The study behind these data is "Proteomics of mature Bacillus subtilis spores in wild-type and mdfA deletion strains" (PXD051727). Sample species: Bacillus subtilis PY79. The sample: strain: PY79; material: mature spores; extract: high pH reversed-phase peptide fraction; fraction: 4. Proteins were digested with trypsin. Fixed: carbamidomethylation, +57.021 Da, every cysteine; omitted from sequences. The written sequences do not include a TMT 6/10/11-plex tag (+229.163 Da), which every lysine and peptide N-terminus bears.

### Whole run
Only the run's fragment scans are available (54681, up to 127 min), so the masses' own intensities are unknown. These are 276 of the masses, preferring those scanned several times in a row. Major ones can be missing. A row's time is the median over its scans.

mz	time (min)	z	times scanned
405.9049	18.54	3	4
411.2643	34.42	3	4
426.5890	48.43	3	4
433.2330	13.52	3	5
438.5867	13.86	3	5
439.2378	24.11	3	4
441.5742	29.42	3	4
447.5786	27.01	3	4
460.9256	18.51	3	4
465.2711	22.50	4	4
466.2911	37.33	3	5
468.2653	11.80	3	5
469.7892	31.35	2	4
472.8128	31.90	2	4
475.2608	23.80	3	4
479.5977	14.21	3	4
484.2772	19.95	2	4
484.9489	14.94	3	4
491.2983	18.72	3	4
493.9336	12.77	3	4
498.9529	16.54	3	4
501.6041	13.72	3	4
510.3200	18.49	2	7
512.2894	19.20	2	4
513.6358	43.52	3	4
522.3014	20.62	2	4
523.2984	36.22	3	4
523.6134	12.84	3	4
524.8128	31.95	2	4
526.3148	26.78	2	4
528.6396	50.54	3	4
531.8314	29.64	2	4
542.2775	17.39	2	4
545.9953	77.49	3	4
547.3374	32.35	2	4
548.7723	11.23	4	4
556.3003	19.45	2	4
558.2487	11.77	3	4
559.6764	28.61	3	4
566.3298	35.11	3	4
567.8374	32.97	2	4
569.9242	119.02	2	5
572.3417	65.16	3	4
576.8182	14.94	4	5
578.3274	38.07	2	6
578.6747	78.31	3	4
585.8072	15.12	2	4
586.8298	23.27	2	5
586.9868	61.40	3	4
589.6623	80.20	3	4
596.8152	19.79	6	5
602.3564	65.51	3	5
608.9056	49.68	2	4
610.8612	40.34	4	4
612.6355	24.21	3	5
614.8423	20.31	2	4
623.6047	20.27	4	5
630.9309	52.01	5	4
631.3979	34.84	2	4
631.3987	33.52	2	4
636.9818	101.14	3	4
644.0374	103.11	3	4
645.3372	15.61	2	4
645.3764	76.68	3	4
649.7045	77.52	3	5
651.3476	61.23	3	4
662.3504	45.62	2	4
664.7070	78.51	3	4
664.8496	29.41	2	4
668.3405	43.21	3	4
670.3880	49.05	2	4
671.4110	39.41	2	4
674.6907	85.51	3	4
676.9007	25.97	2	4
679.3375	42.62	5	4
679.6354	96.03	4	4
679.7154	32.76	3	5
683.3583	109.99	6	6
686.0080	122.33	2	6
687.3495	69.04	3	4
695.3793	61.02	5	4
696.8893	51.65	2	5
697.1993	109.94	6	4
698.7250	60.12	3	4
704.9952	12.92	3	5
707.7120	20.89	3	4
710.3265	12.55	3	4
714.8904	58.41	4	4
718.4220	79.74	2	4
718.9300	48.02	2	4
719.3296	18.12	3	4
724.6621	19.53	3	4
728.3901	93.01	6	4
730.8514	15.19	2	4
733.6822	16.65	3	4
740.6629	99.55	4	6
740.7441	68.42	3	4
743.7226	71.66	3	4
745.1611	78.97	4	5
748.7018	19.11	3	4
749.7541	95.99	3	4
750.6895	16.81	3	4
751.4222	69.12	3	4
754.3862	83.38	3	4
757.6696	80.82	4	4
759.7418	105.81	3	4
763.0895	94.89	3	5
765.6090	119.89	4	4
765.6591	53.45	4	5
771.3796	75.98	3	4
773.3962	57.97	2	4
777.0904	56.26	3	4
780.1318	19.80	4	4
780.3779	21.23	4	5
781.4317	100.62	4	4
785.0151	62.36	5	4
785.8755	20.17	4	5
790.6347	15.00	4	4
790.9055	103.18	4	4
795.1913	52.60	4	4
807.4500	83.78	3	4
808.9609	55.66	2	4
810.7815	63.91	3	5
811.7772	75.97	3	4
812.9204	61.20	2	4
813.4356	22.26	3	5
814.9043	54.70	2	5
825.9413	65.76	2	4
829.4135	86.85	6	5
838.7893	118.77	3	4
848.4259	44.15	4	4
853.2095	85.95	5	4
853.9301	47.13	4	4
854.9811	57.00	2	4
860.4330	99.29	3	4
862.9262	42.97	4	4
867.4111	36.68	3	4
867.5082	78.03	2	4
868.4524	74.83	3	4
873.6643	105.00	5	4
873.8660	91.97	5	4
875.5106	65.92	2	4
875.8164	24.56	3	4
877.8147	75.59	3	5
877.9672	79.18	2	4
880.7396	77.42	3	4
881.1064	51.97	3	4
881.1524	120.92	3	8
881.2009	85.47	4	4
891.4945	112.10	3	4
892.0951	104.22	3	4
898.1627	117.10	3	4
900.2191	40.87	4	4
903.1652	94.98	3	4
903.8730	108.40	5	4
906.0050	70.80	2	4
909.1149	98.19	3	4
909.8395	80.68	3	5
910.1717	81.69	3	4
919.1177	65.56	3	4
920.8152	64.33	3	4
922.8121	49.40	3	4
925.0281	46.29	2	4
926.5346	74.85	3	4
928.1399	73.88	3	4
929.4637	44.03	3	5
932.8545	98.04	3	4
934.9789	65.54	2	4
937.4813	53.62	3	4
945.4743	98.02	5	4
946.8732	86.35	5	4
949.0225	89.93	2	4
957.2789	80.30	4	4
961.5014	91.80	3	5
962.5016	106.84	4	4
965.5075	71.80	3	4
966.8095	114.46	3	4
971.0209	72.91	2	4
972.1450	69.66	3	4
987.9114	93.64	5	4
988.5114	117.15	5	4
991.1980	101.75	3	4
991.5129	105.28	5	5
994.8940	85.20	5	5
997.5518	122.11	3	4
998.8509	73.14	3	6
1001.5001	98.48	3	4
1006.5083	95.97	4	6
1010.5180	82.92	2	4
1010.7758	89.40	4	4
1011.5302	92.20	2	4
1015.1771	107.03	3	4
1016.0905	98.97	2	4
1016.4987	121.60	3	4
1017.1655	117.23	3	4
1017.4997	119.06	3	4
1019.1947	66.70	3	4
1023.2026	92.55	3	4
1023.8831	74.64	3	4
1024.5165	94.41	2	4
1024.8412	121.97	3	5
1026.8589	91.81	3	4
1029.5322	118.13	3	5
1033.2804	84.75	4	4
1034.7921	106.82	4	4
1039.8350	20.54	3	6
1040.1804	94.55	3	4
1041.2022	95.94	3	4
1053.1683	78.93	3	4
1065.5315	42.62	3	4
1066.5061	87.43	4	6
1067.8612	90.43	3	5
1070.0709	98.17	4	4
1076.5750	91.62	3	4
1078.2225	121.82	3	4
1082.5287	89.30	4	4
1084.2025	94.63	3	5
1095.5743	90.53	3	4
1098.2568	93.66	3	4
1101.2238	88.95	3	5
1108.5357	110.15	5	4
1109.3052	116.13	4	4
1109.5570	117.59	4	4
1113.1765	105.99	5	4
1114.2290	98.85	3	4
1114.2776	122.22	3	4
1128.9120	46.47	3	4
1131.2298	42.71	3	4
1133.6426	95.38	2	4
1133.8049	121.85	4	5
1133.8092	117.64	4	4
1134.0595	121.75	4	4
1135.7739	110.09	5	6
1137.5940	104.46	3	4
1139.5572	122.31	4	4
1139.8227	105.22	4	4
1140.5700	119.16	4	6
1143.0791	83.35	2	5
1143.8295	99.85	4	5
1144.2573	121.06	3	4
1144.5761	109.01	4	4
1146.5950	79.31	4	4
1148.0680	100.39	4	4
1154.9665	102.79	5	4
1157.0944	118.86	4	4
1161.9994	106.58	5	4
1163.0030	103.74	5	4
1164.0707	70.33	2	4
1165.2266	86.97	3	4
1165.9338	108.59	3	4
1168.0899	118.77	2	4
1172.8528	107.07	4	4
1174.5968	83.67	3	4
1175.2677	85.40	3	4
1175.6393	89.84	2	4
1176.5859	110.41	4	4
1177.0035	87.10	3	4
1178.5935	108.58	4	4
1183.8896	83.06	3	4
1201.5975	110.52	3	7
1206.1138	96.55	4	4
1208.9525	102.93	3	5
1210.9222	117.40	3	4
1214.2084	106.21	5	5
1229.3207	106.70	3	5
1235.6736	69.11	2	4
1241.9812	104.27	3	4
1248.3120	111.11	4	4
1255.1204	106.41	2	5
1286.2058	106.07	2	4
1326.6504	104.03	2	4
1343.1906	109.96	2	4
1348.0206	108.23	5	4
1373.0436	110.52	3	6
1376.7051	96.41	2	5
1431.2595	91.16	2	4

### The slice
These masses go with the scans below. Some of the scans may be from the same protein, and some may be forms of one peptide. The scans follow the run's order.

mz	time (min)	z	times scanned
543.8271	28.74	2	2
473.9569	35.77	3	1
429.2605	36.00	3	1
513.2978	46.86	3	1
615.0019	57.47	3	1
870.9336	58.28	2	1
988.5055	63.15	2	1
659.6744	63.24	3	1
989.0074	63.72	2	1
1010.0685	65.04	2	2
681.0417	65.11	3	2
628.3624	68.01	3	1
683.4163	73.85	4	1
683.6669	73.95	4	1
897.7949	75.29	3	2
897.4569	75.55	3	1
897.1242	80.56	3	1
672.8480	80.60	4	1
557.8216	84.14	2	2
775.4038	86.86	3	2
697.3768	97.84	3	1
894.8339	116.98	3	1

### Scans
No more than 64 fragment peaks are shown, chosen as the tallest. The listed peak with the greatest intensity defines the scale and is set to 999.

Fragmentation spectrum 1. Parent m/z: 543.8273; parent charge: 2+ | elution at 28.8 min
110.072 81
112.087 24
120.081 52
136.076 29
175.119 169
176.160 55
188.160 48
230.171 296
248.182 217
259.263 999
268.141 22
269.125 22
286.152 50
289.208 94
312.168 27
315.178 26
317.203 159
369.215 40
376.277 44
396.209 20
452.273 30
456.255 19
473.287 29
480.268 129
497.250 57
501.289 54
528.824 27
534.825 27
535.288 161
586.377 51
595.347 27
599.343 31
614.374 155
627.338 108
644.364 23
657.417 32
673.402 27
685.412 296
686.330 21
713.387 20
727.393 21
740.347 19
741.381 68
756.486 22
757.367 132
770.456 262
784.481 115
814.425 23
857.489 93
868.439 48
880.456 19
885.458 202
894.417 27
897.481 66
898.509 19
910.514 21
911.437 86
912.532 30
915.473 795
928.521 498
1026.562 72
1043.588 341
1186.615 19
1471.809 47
Identified fragments:
  175.119 y1 +R
  473.287 y4 +AVQ
  673.402 y6 +SL
  770.456 y7 +P
  317.203 b1 +S
  501.289 b3 +PS
  614.374 b4 +L
  685.412 b5 +A
  784.481 b6 +V
  912.532 b7 +Q
  286.152 y2-NH3
  456.255 y4-NH3
  289.208 a1
  586.377 a4
  657.417 a5
  756.486 a6
  534.825 precursor-H2O++
  369.215 internal PSLA
  112.087 immonium R-NH3
  230.171 tag ion
Peptide matches:
1. SPSLAVQR - very high

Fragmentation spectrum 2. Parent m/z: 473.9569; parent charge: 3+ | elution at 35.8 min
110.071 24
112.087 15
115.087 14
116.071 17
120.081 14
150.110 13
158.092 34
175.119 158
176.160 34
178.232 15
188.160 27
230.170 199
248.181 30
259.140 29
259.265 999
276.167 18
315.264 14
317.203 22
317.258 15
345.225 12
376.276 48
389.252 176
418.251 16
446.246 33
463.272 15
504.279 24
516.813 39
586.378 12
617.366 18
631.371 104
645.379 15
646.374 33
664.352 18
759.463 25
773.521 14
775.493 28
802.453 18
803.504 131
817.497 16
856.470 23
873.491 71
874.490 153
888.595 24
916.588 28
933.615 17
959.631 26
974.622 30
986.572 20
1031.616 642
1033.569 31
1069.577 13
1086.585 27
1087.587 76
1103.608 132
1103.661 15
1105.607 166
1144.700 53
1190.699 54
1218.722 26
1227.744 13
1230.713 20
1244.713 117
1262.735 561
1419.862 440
Identified fragments:
  175.119 y1 +R
  276.167 y2 +T
  389.252 y3 +L
  504.279 y4 +D
  617.366 y5 +L
  974.622 y6 +K
  1103.661 y7 +E
  317.203 b1 +S
  446.246 b2 +E
  803.504 b3 +K
  916.588 b4 +L
  1031.616 b5 +D
  1144.700 b6 +L
  158.092 y1-NH3
  259.140 y2-NH3
  1227.744 b7-H2O
  418.251 a2
  888.595 a4
  1419.862 precursor
  586.378 internal KLD
  112.087 immonium R-NH3
  230.170 tag ion
Peptide matches:
1. SEKLDLTR - very high

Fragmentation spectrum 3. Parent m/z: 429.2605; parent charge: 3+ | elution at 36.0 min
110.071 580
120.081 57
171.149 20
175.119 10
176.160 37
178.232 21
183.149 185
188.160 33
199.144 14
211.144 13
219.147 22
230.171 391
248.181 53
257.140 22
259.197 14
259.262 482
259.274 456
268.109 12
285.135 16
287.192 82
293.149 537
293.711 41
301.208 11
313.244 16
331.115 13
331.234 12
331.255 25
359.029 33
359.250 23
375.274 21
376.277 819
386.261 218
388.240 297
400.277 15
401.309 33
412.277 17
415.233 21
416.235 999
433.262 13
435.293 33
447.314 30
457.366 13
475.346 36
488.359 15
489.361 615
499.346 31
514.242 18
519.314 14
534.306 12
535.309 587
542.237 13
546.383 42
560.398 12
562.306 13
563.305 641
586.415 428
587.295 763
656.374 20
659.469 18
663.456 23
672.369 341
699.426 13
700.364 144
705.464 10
Identified fragments:
  376.277 y1 +K
  489.361 y2 +I
  586.415 y3 +P
  293.711 y3++
  287.192 b1 +G
  416.235 b2 +E
  563.305 b3 +F
  700.364 b4 +H
  359.250 y1-NH3
  705.464 y4-H2O
  259.197 a1
  388.240 a2
  535.309 a3
  672.369 a4
  183.149 internal PI-CO
  211.144 internal PI
  257.140 internal FH-CO
  285.135 internal FH
  110.071 immonium H
  120.081 immonium F
  230.171 tag ion
Peptide matches:
1. GEFHPIK - very high

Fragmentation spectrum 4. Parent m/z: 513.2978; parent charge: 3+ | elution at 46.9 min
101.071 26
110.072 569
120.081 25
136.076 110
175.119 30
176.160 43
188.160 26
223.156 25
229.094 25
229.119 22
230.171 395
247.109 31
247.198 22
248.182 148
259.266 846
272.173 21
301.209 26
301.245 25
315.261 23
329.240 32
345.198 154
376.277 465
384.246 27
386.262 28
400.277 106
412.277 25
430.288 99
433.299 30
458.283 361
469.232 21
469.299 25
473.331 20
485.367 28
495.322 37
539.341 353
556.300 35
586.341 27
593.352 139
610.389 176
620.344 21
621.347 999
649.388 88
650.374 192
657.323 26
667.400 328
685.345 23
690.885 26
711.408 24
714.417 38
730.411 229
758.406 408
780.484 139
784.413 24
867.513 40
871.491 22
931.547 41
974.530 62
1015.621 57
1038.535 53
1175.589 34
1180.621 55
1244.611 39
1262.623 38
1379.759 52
Identified fragments:
  376.277 y1 +K
  539.341 y2 +Y
  667.400 y3 +Q
  780.484 y4 +I
  345.198 b1 +D
  458.283 b2 +I
  621.347 b3 +Y
  758.406 b4 +H
  871.491 b5 +I
  649.388 y3-H2O
  650.374 y3-NH3
  430.288 a2
  593.352 a3
  730.411 a4
  101.071 immonium Q
  110.072 immonium H
  136.076 immonium Y
  230.171 tag ion
Peptide matches:
1. DIYHIQYK - very high

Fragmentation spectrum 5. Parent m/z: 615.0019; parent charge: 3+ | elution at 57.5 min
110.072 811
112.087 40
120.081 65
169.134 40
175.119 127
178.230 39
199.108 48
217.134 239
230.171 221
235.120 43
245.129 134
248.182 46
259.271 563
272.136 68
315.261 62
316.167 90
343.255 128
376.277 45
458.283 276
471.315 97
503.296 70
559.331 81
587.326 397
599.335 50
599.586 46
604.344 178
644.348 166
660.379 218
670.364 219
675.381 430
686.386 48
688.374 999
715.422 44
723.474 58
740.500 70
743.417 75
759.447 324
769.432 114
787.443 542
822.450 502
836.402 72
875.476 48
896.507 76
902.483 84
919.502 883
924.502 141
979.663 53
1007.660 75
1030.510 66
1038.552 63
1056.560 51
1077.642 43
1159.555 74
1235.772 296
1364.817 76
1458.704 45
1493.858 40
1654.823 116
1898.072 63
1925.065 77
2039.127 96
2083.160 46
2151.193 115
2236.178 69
Identified fragments:
  175.119 y1 +R
  503.296 y4 +TLN
  604.344 y5 +T
  675.381 y6 +A
  822.450 y7 +F
  919.502 y8 +P
  1056.560 y9 +H
  343.255 b1 +L
  458.283 b2 +D
  587.326 b3 +E
  688.374 b4 +T
  787.443 b5 +V
  924.502 b6 +H
  272.136 y2-NH3
  902.483 y8-NH3
  1038.552 y9-H2O
  670.364 b4-H2O
  769.432 b5-H2O
  315.261 a1
  559.331 a3
  660.379 a4
  759.447 a5
  896.507 a6
  217.134 internal PF-CO
  235.120 internal HP
  245.129 internal PF
  316.167 internal PFA
  110.072 immonium H
  112.087 immonium R-NH3
  120.081 immonium F
  230.171 tag ion
Peptide matches:
1. LDETVHPFATTLNR - very high

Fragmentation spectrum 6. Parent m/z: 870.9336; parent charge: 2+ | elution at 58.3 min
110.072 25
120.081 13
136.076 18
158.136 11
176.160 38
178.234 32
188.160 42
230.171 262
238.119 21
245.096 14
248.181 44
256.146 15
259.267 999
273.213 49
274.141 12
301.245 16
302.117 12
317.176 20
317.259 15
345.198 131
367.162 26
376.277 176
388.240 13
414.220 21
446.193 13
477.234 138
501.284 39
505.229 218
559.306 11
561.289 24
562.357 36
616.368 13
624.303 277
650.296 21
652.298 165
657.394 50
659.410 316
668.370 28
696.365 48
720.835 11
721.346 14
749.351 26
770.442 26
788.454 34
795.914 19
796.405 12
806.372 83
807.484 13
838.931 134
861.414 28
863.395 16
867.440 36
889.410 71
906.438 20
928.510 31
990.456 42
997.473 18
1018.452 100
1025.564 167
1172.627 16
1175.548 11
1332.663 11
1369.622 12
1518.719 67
Identified fragments:
  376.277 y1 +K
  562.357 y2 +W
  659.410 y3 +P
  788.454 y4 +E
  345.198 b1 +D
  505.229 b2 +C
  652.298 b3 +F
  749.351 b4 +P
  806.372 b5 +G
  770.442 y4-H2O
  928.510 y6-CH4SO
  1025.564 y7-CH4SO
  1172.627 y8-CH4SO
  1332.663 y9-CH4SO
  889.410 b6-CH4SO
  1018.452 b7-CH4SO
  477.234 a2
  624.303 a3
  838.931 precursor-CH4SO++
  302.117 internal PGM[Oxidation]
  120.081 immonium F
  230.171 tag ion
Peptide matches:
1. DCFPGM[Oxidation]EPWK - high

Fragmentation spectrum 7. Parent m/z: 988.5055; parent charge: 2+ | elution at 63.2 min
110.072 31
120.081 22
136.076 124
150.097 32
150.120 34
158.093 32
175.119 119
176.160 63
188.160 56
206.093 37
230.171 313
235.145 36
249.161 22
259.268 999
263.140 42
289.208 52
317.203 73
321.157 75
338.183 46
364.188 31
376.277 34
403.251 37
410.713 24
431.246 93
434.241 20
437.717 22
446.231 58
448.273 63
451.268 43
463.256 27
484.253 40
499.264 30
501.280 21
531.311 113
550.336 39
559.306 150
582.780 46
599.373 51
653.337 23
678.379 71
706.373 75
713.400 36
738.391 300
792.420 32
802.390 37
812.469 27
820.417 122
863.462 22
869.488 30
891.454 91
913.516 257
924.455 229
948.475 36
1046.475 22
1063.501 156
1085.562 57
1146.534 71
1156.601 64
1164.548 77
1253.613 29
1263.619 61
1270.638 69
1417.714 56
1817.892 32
Identified fragments:
  175.119 y1 +R
  338.183 y2 +Y
  451.268 y3 +I
  550.336 y4 +V
  713.400 y5 +Y
  812.469 y6 +V
  913.516 y7 +T
  1085.562 y9 +GD
  1156.601 y10 +A
  1270.638 y11 +N
  1417.714 y12 +F
  317.203 b1 +S
  431.246 b2 +N
  559.306 b3 +Q
  706.373 b4 +F
  820.417 b5 +N
  891.454 b6 +A
  948.475 b7 +G
  1063.501 b8 +D
  1164.548 b9 +T
  1263.619 b10 +V
  158.093 y1-NH3
  321.157 y2-NH3
  434.241 y3-NH3
  1253.613 y11-NH3
  1046.475 b8-NH3
  1146.534 b9-H2O
  289.208 a1
  403.251 a2
  531.311 a3
  678.379 a4
  792.420 a5
  863.462 a6
  235.145 internal VY-CO
  263.140 internal VY
  364.188 internal TVY
  463.256 internal TVYV
  120.081 immonium F
  136.076 immonium Y
  230.171 tag ion
Peptide matches:
1. SNQFNAGDTVYVIYR - very high

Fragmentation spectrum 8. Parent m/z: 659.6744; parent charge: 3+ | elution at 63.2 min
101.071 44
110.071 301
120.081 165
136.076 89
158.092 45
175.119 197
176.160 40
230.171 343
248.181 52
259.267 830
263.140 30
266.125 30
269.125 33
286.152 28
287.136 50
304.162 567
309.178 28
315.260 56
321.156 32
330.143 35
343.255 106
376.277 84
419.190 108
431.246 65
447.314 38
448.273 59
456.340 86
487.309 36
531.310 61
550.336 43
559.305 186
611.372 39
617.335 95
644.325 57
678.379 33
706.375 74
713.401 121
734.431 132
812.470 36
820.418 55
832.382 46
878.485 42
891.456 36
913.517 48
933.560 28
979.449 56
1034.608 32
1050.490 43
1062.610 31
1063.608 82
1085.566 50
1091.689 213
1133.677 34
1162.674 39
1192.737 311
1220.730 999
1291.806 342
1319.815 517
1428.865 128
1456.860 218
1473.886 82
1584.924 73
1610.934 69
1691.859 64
Identified fragments:
  175.119 y1 +R
  550.336 y4 +VIY
  713.401 y5 +Y
  812.470 y6 +V
  913.517 y7 +T
  1085.566 y9 +GD
  431.246 b2 +SN
  559.305 b3 +Q
  706.375 b4 +F
  820.418 b5 +N
  891.456 b6 +A
  158.092 y1-NH3
  321.156 y2-NH3
  531.310 a3
  678.379 a4
  101.071 immonium Q
  120.081 immonium F
  136.076 immonium Y
  230.171 tag ion
Peptide matches:
1. SNQFNAGDTVYVIYR picked at isotope +1 - very high

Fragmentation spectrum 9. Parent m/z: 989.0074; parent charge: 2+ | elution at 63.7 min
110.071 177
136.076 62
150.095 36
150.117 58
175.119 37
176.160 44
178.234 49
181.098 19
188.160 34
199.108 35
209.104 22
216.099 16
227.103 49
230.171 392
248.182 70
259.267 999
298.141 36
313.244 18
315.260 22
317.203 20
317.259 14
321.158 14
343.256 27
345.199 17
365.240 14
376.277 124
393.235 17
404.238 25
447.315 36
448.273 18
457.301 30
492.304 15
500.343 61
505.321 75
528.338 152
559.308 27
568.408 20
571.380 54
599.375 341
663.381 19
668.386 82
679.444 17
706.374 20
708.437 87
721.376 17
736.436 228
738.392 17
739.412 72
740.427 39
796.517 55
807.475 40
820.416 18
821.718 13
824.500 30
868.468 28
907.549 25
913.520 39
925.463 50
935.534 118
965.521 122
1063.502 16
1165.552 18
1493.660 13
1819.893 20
Identified fragments:
  175.119 y1 +R
  913.520 y7
  317.203 b1 +S
  559.308 b3 +NQ
  706.374 b4 +F
  820.416 b5 +N
  1063.502 b8 +AGD
  321.158 y2-NH3
  136.076 immonium Y
  230.171 tag ion
Peptide matches:
1. SNQFNAGDTVYVIYR picked at isotope +1 - moderate

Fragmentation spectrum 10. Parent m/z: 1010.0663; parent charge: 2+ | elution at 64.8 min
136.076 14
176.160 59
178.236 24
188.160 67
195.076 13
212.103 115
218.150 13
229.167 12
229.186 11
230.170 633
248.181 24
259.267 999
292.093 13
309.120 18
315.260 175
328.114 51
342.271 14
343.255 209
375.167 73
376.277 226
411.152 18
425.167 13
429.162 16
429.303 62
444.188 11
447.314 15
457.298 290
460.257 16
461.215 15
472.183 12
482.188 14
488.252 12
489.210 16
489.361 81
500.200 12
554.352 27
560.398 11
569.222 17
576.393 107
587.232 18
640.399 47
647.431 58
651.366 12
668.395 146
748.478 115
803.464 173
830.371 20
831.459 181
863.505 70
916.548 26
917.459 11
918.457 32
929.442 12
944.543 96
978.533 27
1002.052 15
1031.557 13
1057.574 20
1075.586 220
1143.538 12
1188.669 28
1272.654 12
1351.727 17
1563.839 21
Identified fragments:
  376.277 y1 +K
  489.361 y2 +I
  576.393 y3 +S
  647.431 y4 +A
  748.478 y5 +T
  863.505 y6 +D
  978.533 y7 +D
  1075.586 y8 +P
  1188.669 y9 +L
  1351.727 y10 +Y
  343.255 b1 +I
  457.298 b2 +N
  554.352 b3 +P
  668.395 b4 +N
  831.459 b5 +Y
  944.543 b6 +L
  1057.574 y8-H2O
  651.366 b4-NH3
  315.260 a1
  429.303 a2
  640.399 a4
  803.464 a5
  916.548 a6
  212.103 internal NP
  328.114 internal PDD
  375.167 internal PNY
  429.162 internal PDDT
  488.252 internal PNYL
  489.210 internal NPNY
  500.200 internal PDDTA
  587.232 internal PDDTAS
  136.076 immonium Y
  230.170 tag ion
Peptide matches:
1. INPNYLPDDTASIK - very high

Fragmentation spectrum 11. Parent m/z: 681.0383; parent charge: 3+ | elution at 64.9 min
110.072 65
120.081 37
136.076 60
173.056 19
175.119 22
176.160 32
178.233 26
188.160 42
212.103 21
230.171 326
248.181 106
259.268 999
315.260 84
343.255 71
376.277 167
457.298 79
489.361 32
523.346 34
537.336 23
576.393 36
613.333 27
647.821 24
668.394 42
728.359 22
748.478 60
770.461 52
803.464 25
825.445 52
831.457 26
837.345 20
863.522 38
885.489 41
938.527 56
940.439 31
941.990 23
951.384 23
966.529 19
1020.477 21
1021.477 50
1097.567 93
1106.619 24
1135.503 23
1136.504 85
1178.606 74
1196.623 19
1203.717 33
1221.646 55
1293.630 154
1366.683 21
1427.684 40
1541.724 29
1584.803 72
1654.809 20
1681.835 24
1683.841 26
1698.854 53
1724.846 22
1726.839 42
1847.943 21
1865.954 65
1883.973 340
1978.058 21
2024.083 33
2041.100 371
Against scan 10, this peptide measures about 21.98 Da heavier. Recurring here: scan 10's b1, b2, b4, b5, y1, y2, y3 and y5. Shifted by that mass: scan 10's y6 to 885.489, y8 to 1097.567.
Identified fragments:
  376.277 y1 +K
  489.361 y2 +I
  576.393 y3 +S
  748.478 y5 +TA
  885.489 y6 +D[Cation:Na]
  1097.567 y8 +PD
  1584.803 y12
  1698.854 y13 +N
  343.255 b1 +I
  457.298 b2 +N
  668.394 b4 +PN
  831.457 b5 +Y
  1293.630 b9
  1681.835 y13-NH3
  315.260 a1
  803.464 a5
  2041.100 precursor
  136.076 immonium Y
  230.171 tag ion
Peptide matches:
1. INPNYLPDDTASIK plus a sodium ion in place of a proton (+21.982 Da), site not determined - high

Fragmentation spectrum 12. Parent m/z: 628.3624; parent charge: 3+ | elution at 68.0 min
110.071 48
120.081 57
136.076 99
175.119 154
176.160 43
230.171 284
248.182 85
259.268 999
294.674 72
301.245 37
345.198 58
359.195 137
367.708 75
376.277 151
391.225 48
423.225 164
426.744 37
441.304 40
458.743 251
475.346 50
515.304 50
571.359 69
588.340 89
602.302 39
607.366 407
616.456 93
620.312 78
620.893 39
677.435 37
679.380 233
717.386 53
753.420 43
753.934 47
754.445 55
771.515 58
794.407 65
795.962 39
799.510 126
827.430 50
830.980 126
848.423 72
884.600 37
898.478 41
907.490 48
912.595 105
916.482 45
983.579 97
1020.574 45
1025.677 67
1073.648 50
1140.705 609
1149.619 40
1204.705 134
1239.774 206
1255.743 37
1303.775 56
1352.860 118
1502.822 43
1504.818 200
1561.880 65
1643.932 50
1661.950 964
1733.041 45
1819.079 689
Identified fragments:
  175.119 y1 +R
  679.380 y5
  794.407 y6 +D
  907.490 y7 +I
  1020.574 y8 +L
  1149.619 y9 +E
  1204.705 b6
  1303.775 b7 +V
  799.510 b3-CH4SO
  912.595 b4-CH4SO
  1025.677 b5-CH4SO
  1140.705 b6-CH4SO
  1239.774 b7-CH4SO
  1352.860 b8-CH4SO
  136.076 immonium Y
  230.171 tag ion
Peptide matches:
1. M[Oxidation]KELIDVLYER - high

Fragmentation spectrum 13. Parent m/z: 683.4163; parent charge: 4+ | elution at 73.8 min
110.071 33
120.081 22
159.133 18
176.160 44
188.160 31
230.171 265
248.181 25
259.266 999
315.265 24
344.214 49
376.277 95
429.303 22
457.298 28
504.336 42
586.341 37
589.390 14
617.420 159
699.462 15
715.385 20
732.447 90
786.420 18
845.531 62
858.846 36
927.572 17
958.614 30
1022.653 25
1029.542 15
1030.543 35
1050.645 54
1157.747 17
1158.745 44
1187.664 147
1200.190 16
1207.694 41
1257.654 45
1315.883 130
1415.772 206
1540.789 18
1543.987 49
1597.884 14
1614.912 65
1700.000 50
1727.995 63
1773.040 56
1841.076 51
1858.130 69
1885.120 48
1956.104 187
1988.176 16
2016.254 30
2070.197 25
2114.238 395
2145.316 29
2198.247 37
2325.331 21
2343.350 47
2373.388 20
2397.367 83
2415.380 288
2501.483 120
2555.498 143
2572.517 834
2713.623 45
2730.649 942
Identified fragments:
  376.277 y1 +K
  504.336 y2 +Q
  617.420 y3 +L
  732.447 y4 +D
  845.531 y5 +I
  958.614 y6 +I
  1315.883 y7 +K
  1543.987 y9 +ID
  2145.316 y12 +EKD
  344.214 b1 +N
  457.298 b2 +I
  586.341 b3 +E
  715.385 b4 +E
  1187.664 b6 +KD
  1415.772 b8 +ID
  1773.040 b9 +K
  2114.238 b12 +IID
  429.303 a2
  2730.649 precursor
  699.462 internal IDKI
  230.171 tag ion
Peptide matches:
1. NIEEKDIDKIIDLQK - very high

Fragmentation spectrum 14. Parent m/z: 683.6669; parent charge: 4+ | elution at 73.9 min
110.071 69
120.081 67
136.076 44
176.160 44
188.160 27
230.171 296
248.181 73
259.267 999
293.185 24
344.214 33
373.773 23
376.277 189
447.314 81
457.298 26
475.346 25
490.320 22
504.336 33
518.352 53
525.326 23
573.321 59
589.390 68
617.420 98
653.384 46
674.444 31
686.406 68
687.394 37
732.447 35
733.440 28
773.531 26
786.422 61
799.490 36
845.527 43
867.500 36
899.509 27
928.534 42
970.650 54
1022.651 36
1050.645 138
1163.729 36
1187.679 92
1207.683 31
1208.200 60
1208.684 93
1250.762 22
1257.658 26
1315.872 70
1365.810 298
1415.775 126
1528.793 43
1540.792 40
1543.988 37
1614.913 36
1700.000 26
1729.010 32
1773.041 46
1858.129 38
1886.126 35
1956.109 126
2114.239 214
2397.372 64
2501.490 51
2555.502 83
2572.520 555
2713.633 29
Identified fragments:
  376.277 y1 +K
  504.336 y2 +Q
  617.420 y3 +L
  732.447 y4 +D
  845.527 y5 +I
  1315.872 y7 +KI
  1543.988 y9 +ID
  344.214 b1 +N
  457.298 b2 +I
  1187.679 b6
  1415.775 b8 +ID
  1773.041 b9 +K
  1886.126 b10 +I
  2114.239 b12 +ID
  1858.129 a10
  230.171 tag ion
Peptide matches:
1. NIEEKDIDKIIDLQK picked at isotope +1 - very high

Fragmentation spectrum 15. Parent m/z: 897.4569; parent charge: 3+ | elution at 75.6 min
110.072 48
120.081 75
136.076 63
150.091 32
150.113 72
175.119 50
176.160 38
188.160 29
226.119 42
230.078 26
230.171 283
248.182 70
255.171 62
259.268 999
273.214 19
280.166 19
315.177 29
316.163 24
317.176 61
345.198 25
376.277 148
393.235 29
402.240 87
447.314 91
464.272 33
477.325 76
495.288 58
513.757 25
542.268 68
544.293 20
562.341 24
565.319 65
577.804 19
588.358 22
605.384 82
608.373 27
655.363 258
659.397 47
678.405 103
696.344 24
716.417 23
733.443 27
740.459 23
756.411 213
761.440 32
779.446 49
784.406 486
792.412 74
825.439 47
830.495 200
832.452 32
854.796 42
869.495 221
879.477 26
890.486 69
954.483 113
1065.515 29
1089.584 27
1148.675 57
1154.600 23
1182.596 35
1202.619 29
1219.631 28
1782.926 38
Identified fragments:
  376.277 y1 +K
  477.325 y2 +T
  605.384 y3 +Q
  733.443 y4 +Q
  830.495 y5 +P
  393.235 b1 +Y
  464.272 b2 +A
  565.319 b3 +T
  678.405 b4 +L
  825.439 b5 +M[Oxidation]
  954.483 b6 +E
  588.358 y3-NH3
  716.417 y4-NH3
  761.440 b5-CH4SO
  890.486 b6-CH4SO
  136.076 immonium Y
  230.171 tag ion
Peptide matches:
1. YATLM[Oxidation]EWN[Deamidated]NVDYLPQQTK picked at isotope +1 - low
2. YATLM[Oxidation]EWNN[Deamidated]VDYLPQQTK picked at isotope +1 - low
3. YATLM[Oxidation]EWN[Deamidated]N[Deamidated]VDYLPQQTK - very low

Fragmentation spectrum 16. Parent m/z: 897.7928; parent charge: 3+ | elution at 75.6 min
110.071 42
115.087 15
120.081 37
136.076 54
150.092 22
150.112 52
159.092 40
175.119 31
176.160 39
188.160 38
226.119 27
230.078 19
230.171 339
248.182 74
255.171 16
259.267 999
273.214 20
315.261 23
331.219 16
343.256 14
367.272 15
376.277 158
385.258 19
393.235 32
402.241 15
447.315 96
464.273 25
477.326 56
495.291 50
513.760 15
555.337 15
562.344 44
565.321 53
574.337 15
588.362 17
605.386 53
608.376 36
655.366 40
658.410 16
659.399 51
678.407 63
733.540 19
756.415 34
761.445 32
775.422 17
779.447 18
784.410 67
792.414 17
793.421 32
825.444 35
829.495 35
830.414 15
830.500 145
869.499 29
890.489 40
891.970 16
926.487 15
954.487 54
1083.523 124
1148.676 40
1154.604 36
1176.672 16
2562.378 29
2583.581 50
Identified fragments:
  376.277 y1 +K
  477.326 y2 +T
  605.386 y3 +Q
  830.500 y5 +PQ
  393.235 b1 +Y
  464.273 b2 +A
  565.321 b3 +T
  678.407 b4 +L
  825.444 b5 +M[Oxidation]
  954.487 b6 +E
  588.362 y3-NH3
  761.445 b5-CH4SO
  890.489 b6-CH4SO
  926.487 a6
  136.076 immonium Y
  159.092 immonium W
  230.171 tag ion
Peptide matches:
1. YATLM[Oxidation]EWNN[Deamidated]VDYLPQQTK picked at isotope +2 - low
2. YATLM[Oxidation]EWN[Deamidated]NVDYLPQQTK picked at isotope +2 - low

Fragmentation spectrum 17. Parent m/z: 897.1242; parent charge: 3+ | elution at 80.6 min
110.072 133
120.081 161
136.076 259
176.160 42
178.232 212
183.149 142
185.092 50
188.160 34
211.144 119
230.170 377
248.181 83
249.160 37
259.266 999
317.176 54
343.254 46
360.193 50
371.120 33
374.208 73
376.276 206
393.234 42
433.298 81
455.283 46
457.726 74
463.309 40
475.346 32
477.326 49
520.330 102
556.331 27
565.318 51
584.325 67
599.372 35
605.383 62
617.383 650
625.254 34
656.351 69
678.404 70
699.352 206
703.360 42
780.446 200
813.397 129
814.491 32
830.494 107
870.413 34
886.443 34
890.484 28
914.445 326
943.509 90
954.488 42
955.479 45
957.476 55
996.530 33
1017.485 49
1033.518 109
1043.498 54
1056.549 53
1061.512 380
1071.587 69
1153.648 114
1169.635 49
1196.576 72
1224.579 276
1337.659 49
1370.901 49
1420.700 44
Identified fragments:
  376.276 y1 +K
  477.326 y2 +T
  605.383 y3 +Q
  830.494 y5 +PQ
  393.234 b1 +Y
  565.318 b3 +AT
  678.404 b4 +L
  954.488 b6 +M[Oxidation]E
  890.484 b6-CH4SO
  136.076 immonium Y
  230.170 tag ion
Peptide matches:
1. YATLM[Oxidation]EWN[Deamidated]NVDYLPQQTK - very low
2. YATLM[Oxidation]EWNN[Deamidated]VDYLPQQTK - very low

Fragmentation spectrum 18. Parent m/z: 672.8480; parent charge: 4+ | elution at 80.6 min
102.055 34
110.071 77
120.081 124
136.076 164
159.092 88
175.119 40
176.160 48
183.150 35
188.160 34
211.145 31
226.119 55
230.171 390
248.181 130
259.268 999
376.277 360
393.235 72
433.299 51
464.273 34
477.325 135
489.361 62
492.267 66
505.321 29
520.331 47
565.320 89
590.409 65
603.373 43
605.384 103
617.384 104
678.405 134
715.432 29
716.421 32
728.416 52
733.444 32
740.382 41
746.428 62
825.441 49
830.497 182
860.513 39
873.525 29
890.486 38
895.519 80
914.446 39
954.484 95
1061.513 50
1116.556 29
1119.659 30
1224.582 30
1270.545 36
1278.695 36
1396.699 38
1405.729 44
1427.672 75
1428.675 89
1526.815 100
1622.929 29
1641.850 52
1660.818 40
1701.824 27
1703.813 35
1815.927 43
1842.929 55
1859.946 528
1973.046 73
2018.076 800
Identified fragments:
  376.277 y1 +K
  477.325 y2 +T
  605.384 y3 +Q
  733.444 y4 +Q
  830.497 y5 +P
  393.235 b1 +Y
  464.273 b2 +A
  565.320 b3 +T
  678.405 b4 +L
  825.441 b5 +M[Oxidation]
  954.484 b6 +E
  715.432 y4-H2O
  716.421 y4-NH3
  890.486 b6-CH4SO
  102.055 immonium E
  136.076 immonium Y
  159.092 immonium W
  230.171 tag ion
Peptide matches:
1. YATLM[Oxidation]EWNNVDYLPQQTK - very high

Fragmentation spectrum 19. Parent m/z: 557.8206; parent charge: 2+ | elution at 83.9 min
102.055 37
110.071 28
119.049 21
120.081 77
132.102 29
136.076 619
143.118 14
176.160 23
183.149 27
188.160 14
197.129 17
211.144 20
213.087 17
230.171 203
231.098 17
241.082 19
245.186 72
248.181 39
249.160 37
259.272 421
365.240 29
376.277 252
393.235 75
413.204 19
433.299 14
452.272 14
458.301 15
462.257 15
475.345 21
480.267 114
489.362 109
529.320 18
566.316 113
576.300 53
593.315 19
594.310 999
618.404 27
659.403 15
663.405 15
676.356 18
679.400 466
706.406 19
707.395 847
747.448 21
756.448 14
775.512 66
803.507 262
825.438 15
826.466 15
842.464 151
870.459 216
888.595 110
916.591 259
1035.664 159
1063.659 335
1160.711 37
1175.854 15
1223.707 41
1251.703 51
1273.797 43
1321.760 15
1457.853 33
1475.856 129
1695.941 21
Identified fragments:
  132.102 y1 +L
  245.186 y2 +L
  393.235 b1 +Y
  480.267 b2 +S
  594.310 b3 +N
  707.395 b4 +L
  870.459 b5 +Y
  462.257 b2-H2O
  576.300 b3-H2O
  365.240 a1
  452.272 a2
  566.316 a3
  679.400 a4
  842.464 a5
  136.076 immonium Y
  230.171 tag ion
Peptide matches:
1. YSNLYLL - very high

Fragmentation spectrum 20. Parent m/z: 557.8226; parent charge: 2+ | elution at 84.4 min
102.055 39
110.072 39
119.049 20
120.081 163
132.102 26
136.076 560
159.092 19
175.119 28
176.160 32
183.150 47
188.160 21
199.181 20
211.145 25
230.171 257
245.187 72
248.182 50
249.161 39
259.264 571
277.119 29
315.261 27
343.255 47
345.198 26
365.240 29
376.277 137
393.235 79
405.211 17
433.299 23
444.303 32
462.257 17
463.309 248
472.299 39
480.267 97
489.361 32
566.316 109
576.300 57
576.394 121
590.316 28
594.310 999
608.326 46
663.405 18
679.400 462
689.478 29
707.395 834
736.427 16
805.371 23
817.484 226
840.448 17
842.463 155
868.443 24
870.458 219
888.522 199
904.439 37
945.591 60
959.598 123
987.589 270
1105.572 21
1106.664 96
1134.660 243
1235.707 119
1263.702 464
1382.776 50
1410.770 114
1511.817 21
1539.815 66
The same precursor as scan 19. The peaks in common include that scan's b1, b2, b3, b4, b5, y1 and y2.
Identified fragments:
  132.102 y1 +L
  245.187 y2 +L
  393.235 b1 +Y
  480.267 b2 +S
  594.310 b3 +N
  707.395 b4 +L
  870.458 b5 +Y
  462.257 b2-H2O
  576.300 b3-H2O
  365.240 a1
  566.316 a3
  679.400 a4
  842.463 a5
  136.076 immonium Y
  230.171 tag ion
Peptide matches:
1. YSNLYLL - very high

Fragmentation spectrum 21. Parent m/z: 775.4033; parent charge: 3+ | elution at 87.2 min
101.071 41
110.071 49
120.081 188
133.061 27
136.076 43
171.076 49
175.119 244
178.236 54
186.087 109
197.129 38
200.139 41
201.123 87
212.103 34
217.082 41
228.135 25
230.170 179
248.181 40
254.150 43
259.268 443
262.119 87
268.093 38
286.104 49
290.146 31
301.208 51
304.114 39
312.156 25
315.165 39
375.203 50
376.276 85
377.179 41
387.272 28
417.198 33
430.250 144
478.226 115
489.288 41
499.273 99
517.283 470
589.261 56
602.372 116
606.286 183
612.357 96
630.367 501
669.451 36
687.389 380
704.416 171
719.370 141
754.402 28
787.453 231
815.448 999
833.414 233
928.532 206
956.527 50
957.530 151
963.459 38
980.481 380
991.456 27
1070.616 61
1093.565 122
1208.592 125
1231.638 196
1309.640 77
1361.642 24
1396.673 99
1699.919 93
Identified fragments:
  175.119 y1 +R
  290.146 y2 +D
  377.179 y3 +S
  478.226 y4 +T
  606.286 y5 +Q
  719.370 y6 +I
  833.414 y7 +N
  980.481 y8 +F
  1093.565 y9 +I
  1208.592 y10 +D
  1309.640 y11 +T
  1396.673 y12 +S
  301.208 b1 +A
  430.250 b2 +E
  517.283 b3 +S
  630.367 b4 +I
  687.389 b5 +G
  815.448 b6 +Q
  928.532 b7 +L
  1231.638 b10 +STD
  589.261 y5-NH3
  963.459 y8-NH3
  499.273 b3-H2O
  612.357 b4-H2O
  489.288 a3
  602.372 a4
  787.453 a6
  186.087 internal GQ
  200.139 internal NI-CO
  201.123 internal SI
  217.082 internal ES
  228.135 internal NI
  262.119 internal FN
  286.104 internal STD-H2O
  304.114 internal STD
  375.203 internal IFN
  417.198 internal LSTD
  101.071 immonium Q
  120.081 immonium F
  230.170 tag ion
Peptide matches:
1. AESIGQLSTDIFNIQTSDR - very high

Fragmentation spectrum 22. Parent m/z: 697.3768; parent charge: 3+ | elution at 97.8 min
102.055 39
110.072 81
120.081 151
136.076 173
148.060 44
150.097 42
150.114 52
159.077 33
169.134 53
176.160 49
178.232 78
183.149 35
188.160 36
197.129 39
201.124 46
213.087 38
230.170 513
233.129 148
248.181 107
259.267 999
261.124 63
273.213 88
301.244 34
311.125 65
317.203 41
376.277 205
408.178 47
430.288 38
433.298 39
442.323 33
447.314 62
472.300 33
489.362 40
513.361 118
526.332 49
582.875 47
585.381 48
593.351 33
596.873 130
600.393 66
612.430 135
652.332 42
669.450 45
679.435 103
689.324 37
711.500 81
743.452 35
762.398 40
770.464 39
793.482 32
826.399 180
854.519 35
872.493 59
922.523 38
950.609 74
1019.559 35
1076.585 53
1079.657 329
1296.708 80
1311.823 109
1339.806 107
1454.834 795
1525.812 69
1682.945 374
Identified fragments:
  148.060 y1 +E
  311.125 y2 +Y
  408.178 y3 +P
  317.203 b1 +S
  430.288 b2 +L
  593.351 b3 +Y
  950.609 b4 +K
  1079.657 b5 +E
  596.873 b6++ +L
  1339.806 b7 +F
  1454.834 b8 +D
  1682.945 b10 +ID
  600.393 internal KEL
  102.055 immonium E
  120.081 immonium F
  136.076 immonium Y
  230.170 tag ion
Peptide matches:
1. SLYKELFDIDPYE - very high

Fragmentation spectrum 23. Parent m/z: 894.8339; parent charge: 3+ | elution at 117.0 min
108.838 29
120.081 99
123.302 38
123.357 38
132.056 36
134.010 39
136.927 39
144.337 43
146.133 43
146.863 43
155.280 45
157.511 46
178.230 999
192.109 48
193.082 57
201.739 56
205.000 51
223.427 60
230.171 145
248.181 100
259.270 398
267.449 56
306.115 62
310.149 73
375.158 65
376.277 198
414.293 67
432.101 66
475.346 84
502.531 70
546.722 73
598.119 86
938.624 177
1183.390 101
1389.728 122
Identified fragments: none
Peptide matches: no peptide assigned

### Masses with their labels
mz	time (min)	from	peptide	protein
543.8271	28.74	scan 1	SPSLAVQR	yhcX
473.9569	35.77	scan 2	SEKLDLTR	yhcX
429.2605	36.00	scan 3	GEFHPIK	ypwA
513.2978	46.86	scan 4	DIYHIQYK	yhcX
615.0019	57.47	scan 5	LDETVHPFATTLNR	ypwA
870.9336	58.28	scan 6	DCFPGM[Oxidation]EPWK	yhcX
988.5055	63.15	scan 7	SNQFNAGDTVYVIYR	splA
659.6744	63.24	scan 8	SNQFNAGDTVYVIYR picked at isotope +1	splA
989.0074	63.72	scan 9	SNQFNAGDTVYVIYR picked at isotope +1 (uncertain)	splA, if the peptide is right
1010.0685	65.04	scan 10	INPNYLPDDTASIK	yhcX
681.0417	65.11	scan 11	INPNYLPDDTASIK with a sodium ion in place of a proton (+21.982 Da); the site is not settled	yhcX
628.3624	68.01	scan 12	M[Oxidation]KELIDVLYER	ypwA
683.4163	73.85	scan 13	NIEEKDIDKIIDLQK	yhcX
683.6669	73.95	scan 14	NIEEKDIDKIIDLQK picked at isotope +1	yhcX
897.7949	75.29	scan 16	YATLM[Oxidation]EWNN[Deamidated]VDYLPQQTK picked at isotope +2 (uncertain)	yhcX
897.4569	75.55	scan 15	YATLM[Oxidation]EWN[Deamidated]NVDYLPQQTK picked at isotope +1 (uncertain)	yhcX
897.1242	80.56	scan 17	YATLM[Oxidation]EWN[Deamidated]NVDYLPQQTK (only a guess)	yhcX, if the peptide is right
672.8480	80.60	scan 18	YATLM[Oxidation]EWNNVDYLPQQTK	yhcX
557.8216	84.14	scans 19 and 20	YSNLYLL	ypwA
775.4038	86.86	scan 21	AESIGQLSTDIFNIQTSDR	ypwA
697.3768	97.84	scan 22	SLYKELFDIDPYE	splA
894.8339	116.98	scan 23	no label	-

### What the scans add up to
- Scans 1, 2, 4, 6, 10, 11, 13, 14, 15, 16 and 18: 7 peptides of Probable hydrolase YhcX (yhcX, P54608). These scans cover residues 2-9, 18-42, 189-220, 284-291 and 505-512 of its 513 residues. Scan 17 may belong here too.
- Scans 3, 5, 12, 19, 20 and 21: 5 peptides of Carboxypeptidase 1 (ypwA, P50848). These scans cover residues 44-73, 229-242, 448-454 and 495-501 of its 501 residues.
- Scans 7, 8 and 22: 2 peptides of Transcriptional regulator SplA (splA, P37955). These scans cover residues 2-16 and 67-79 of its 79 residues. Scan 9 may belong here too.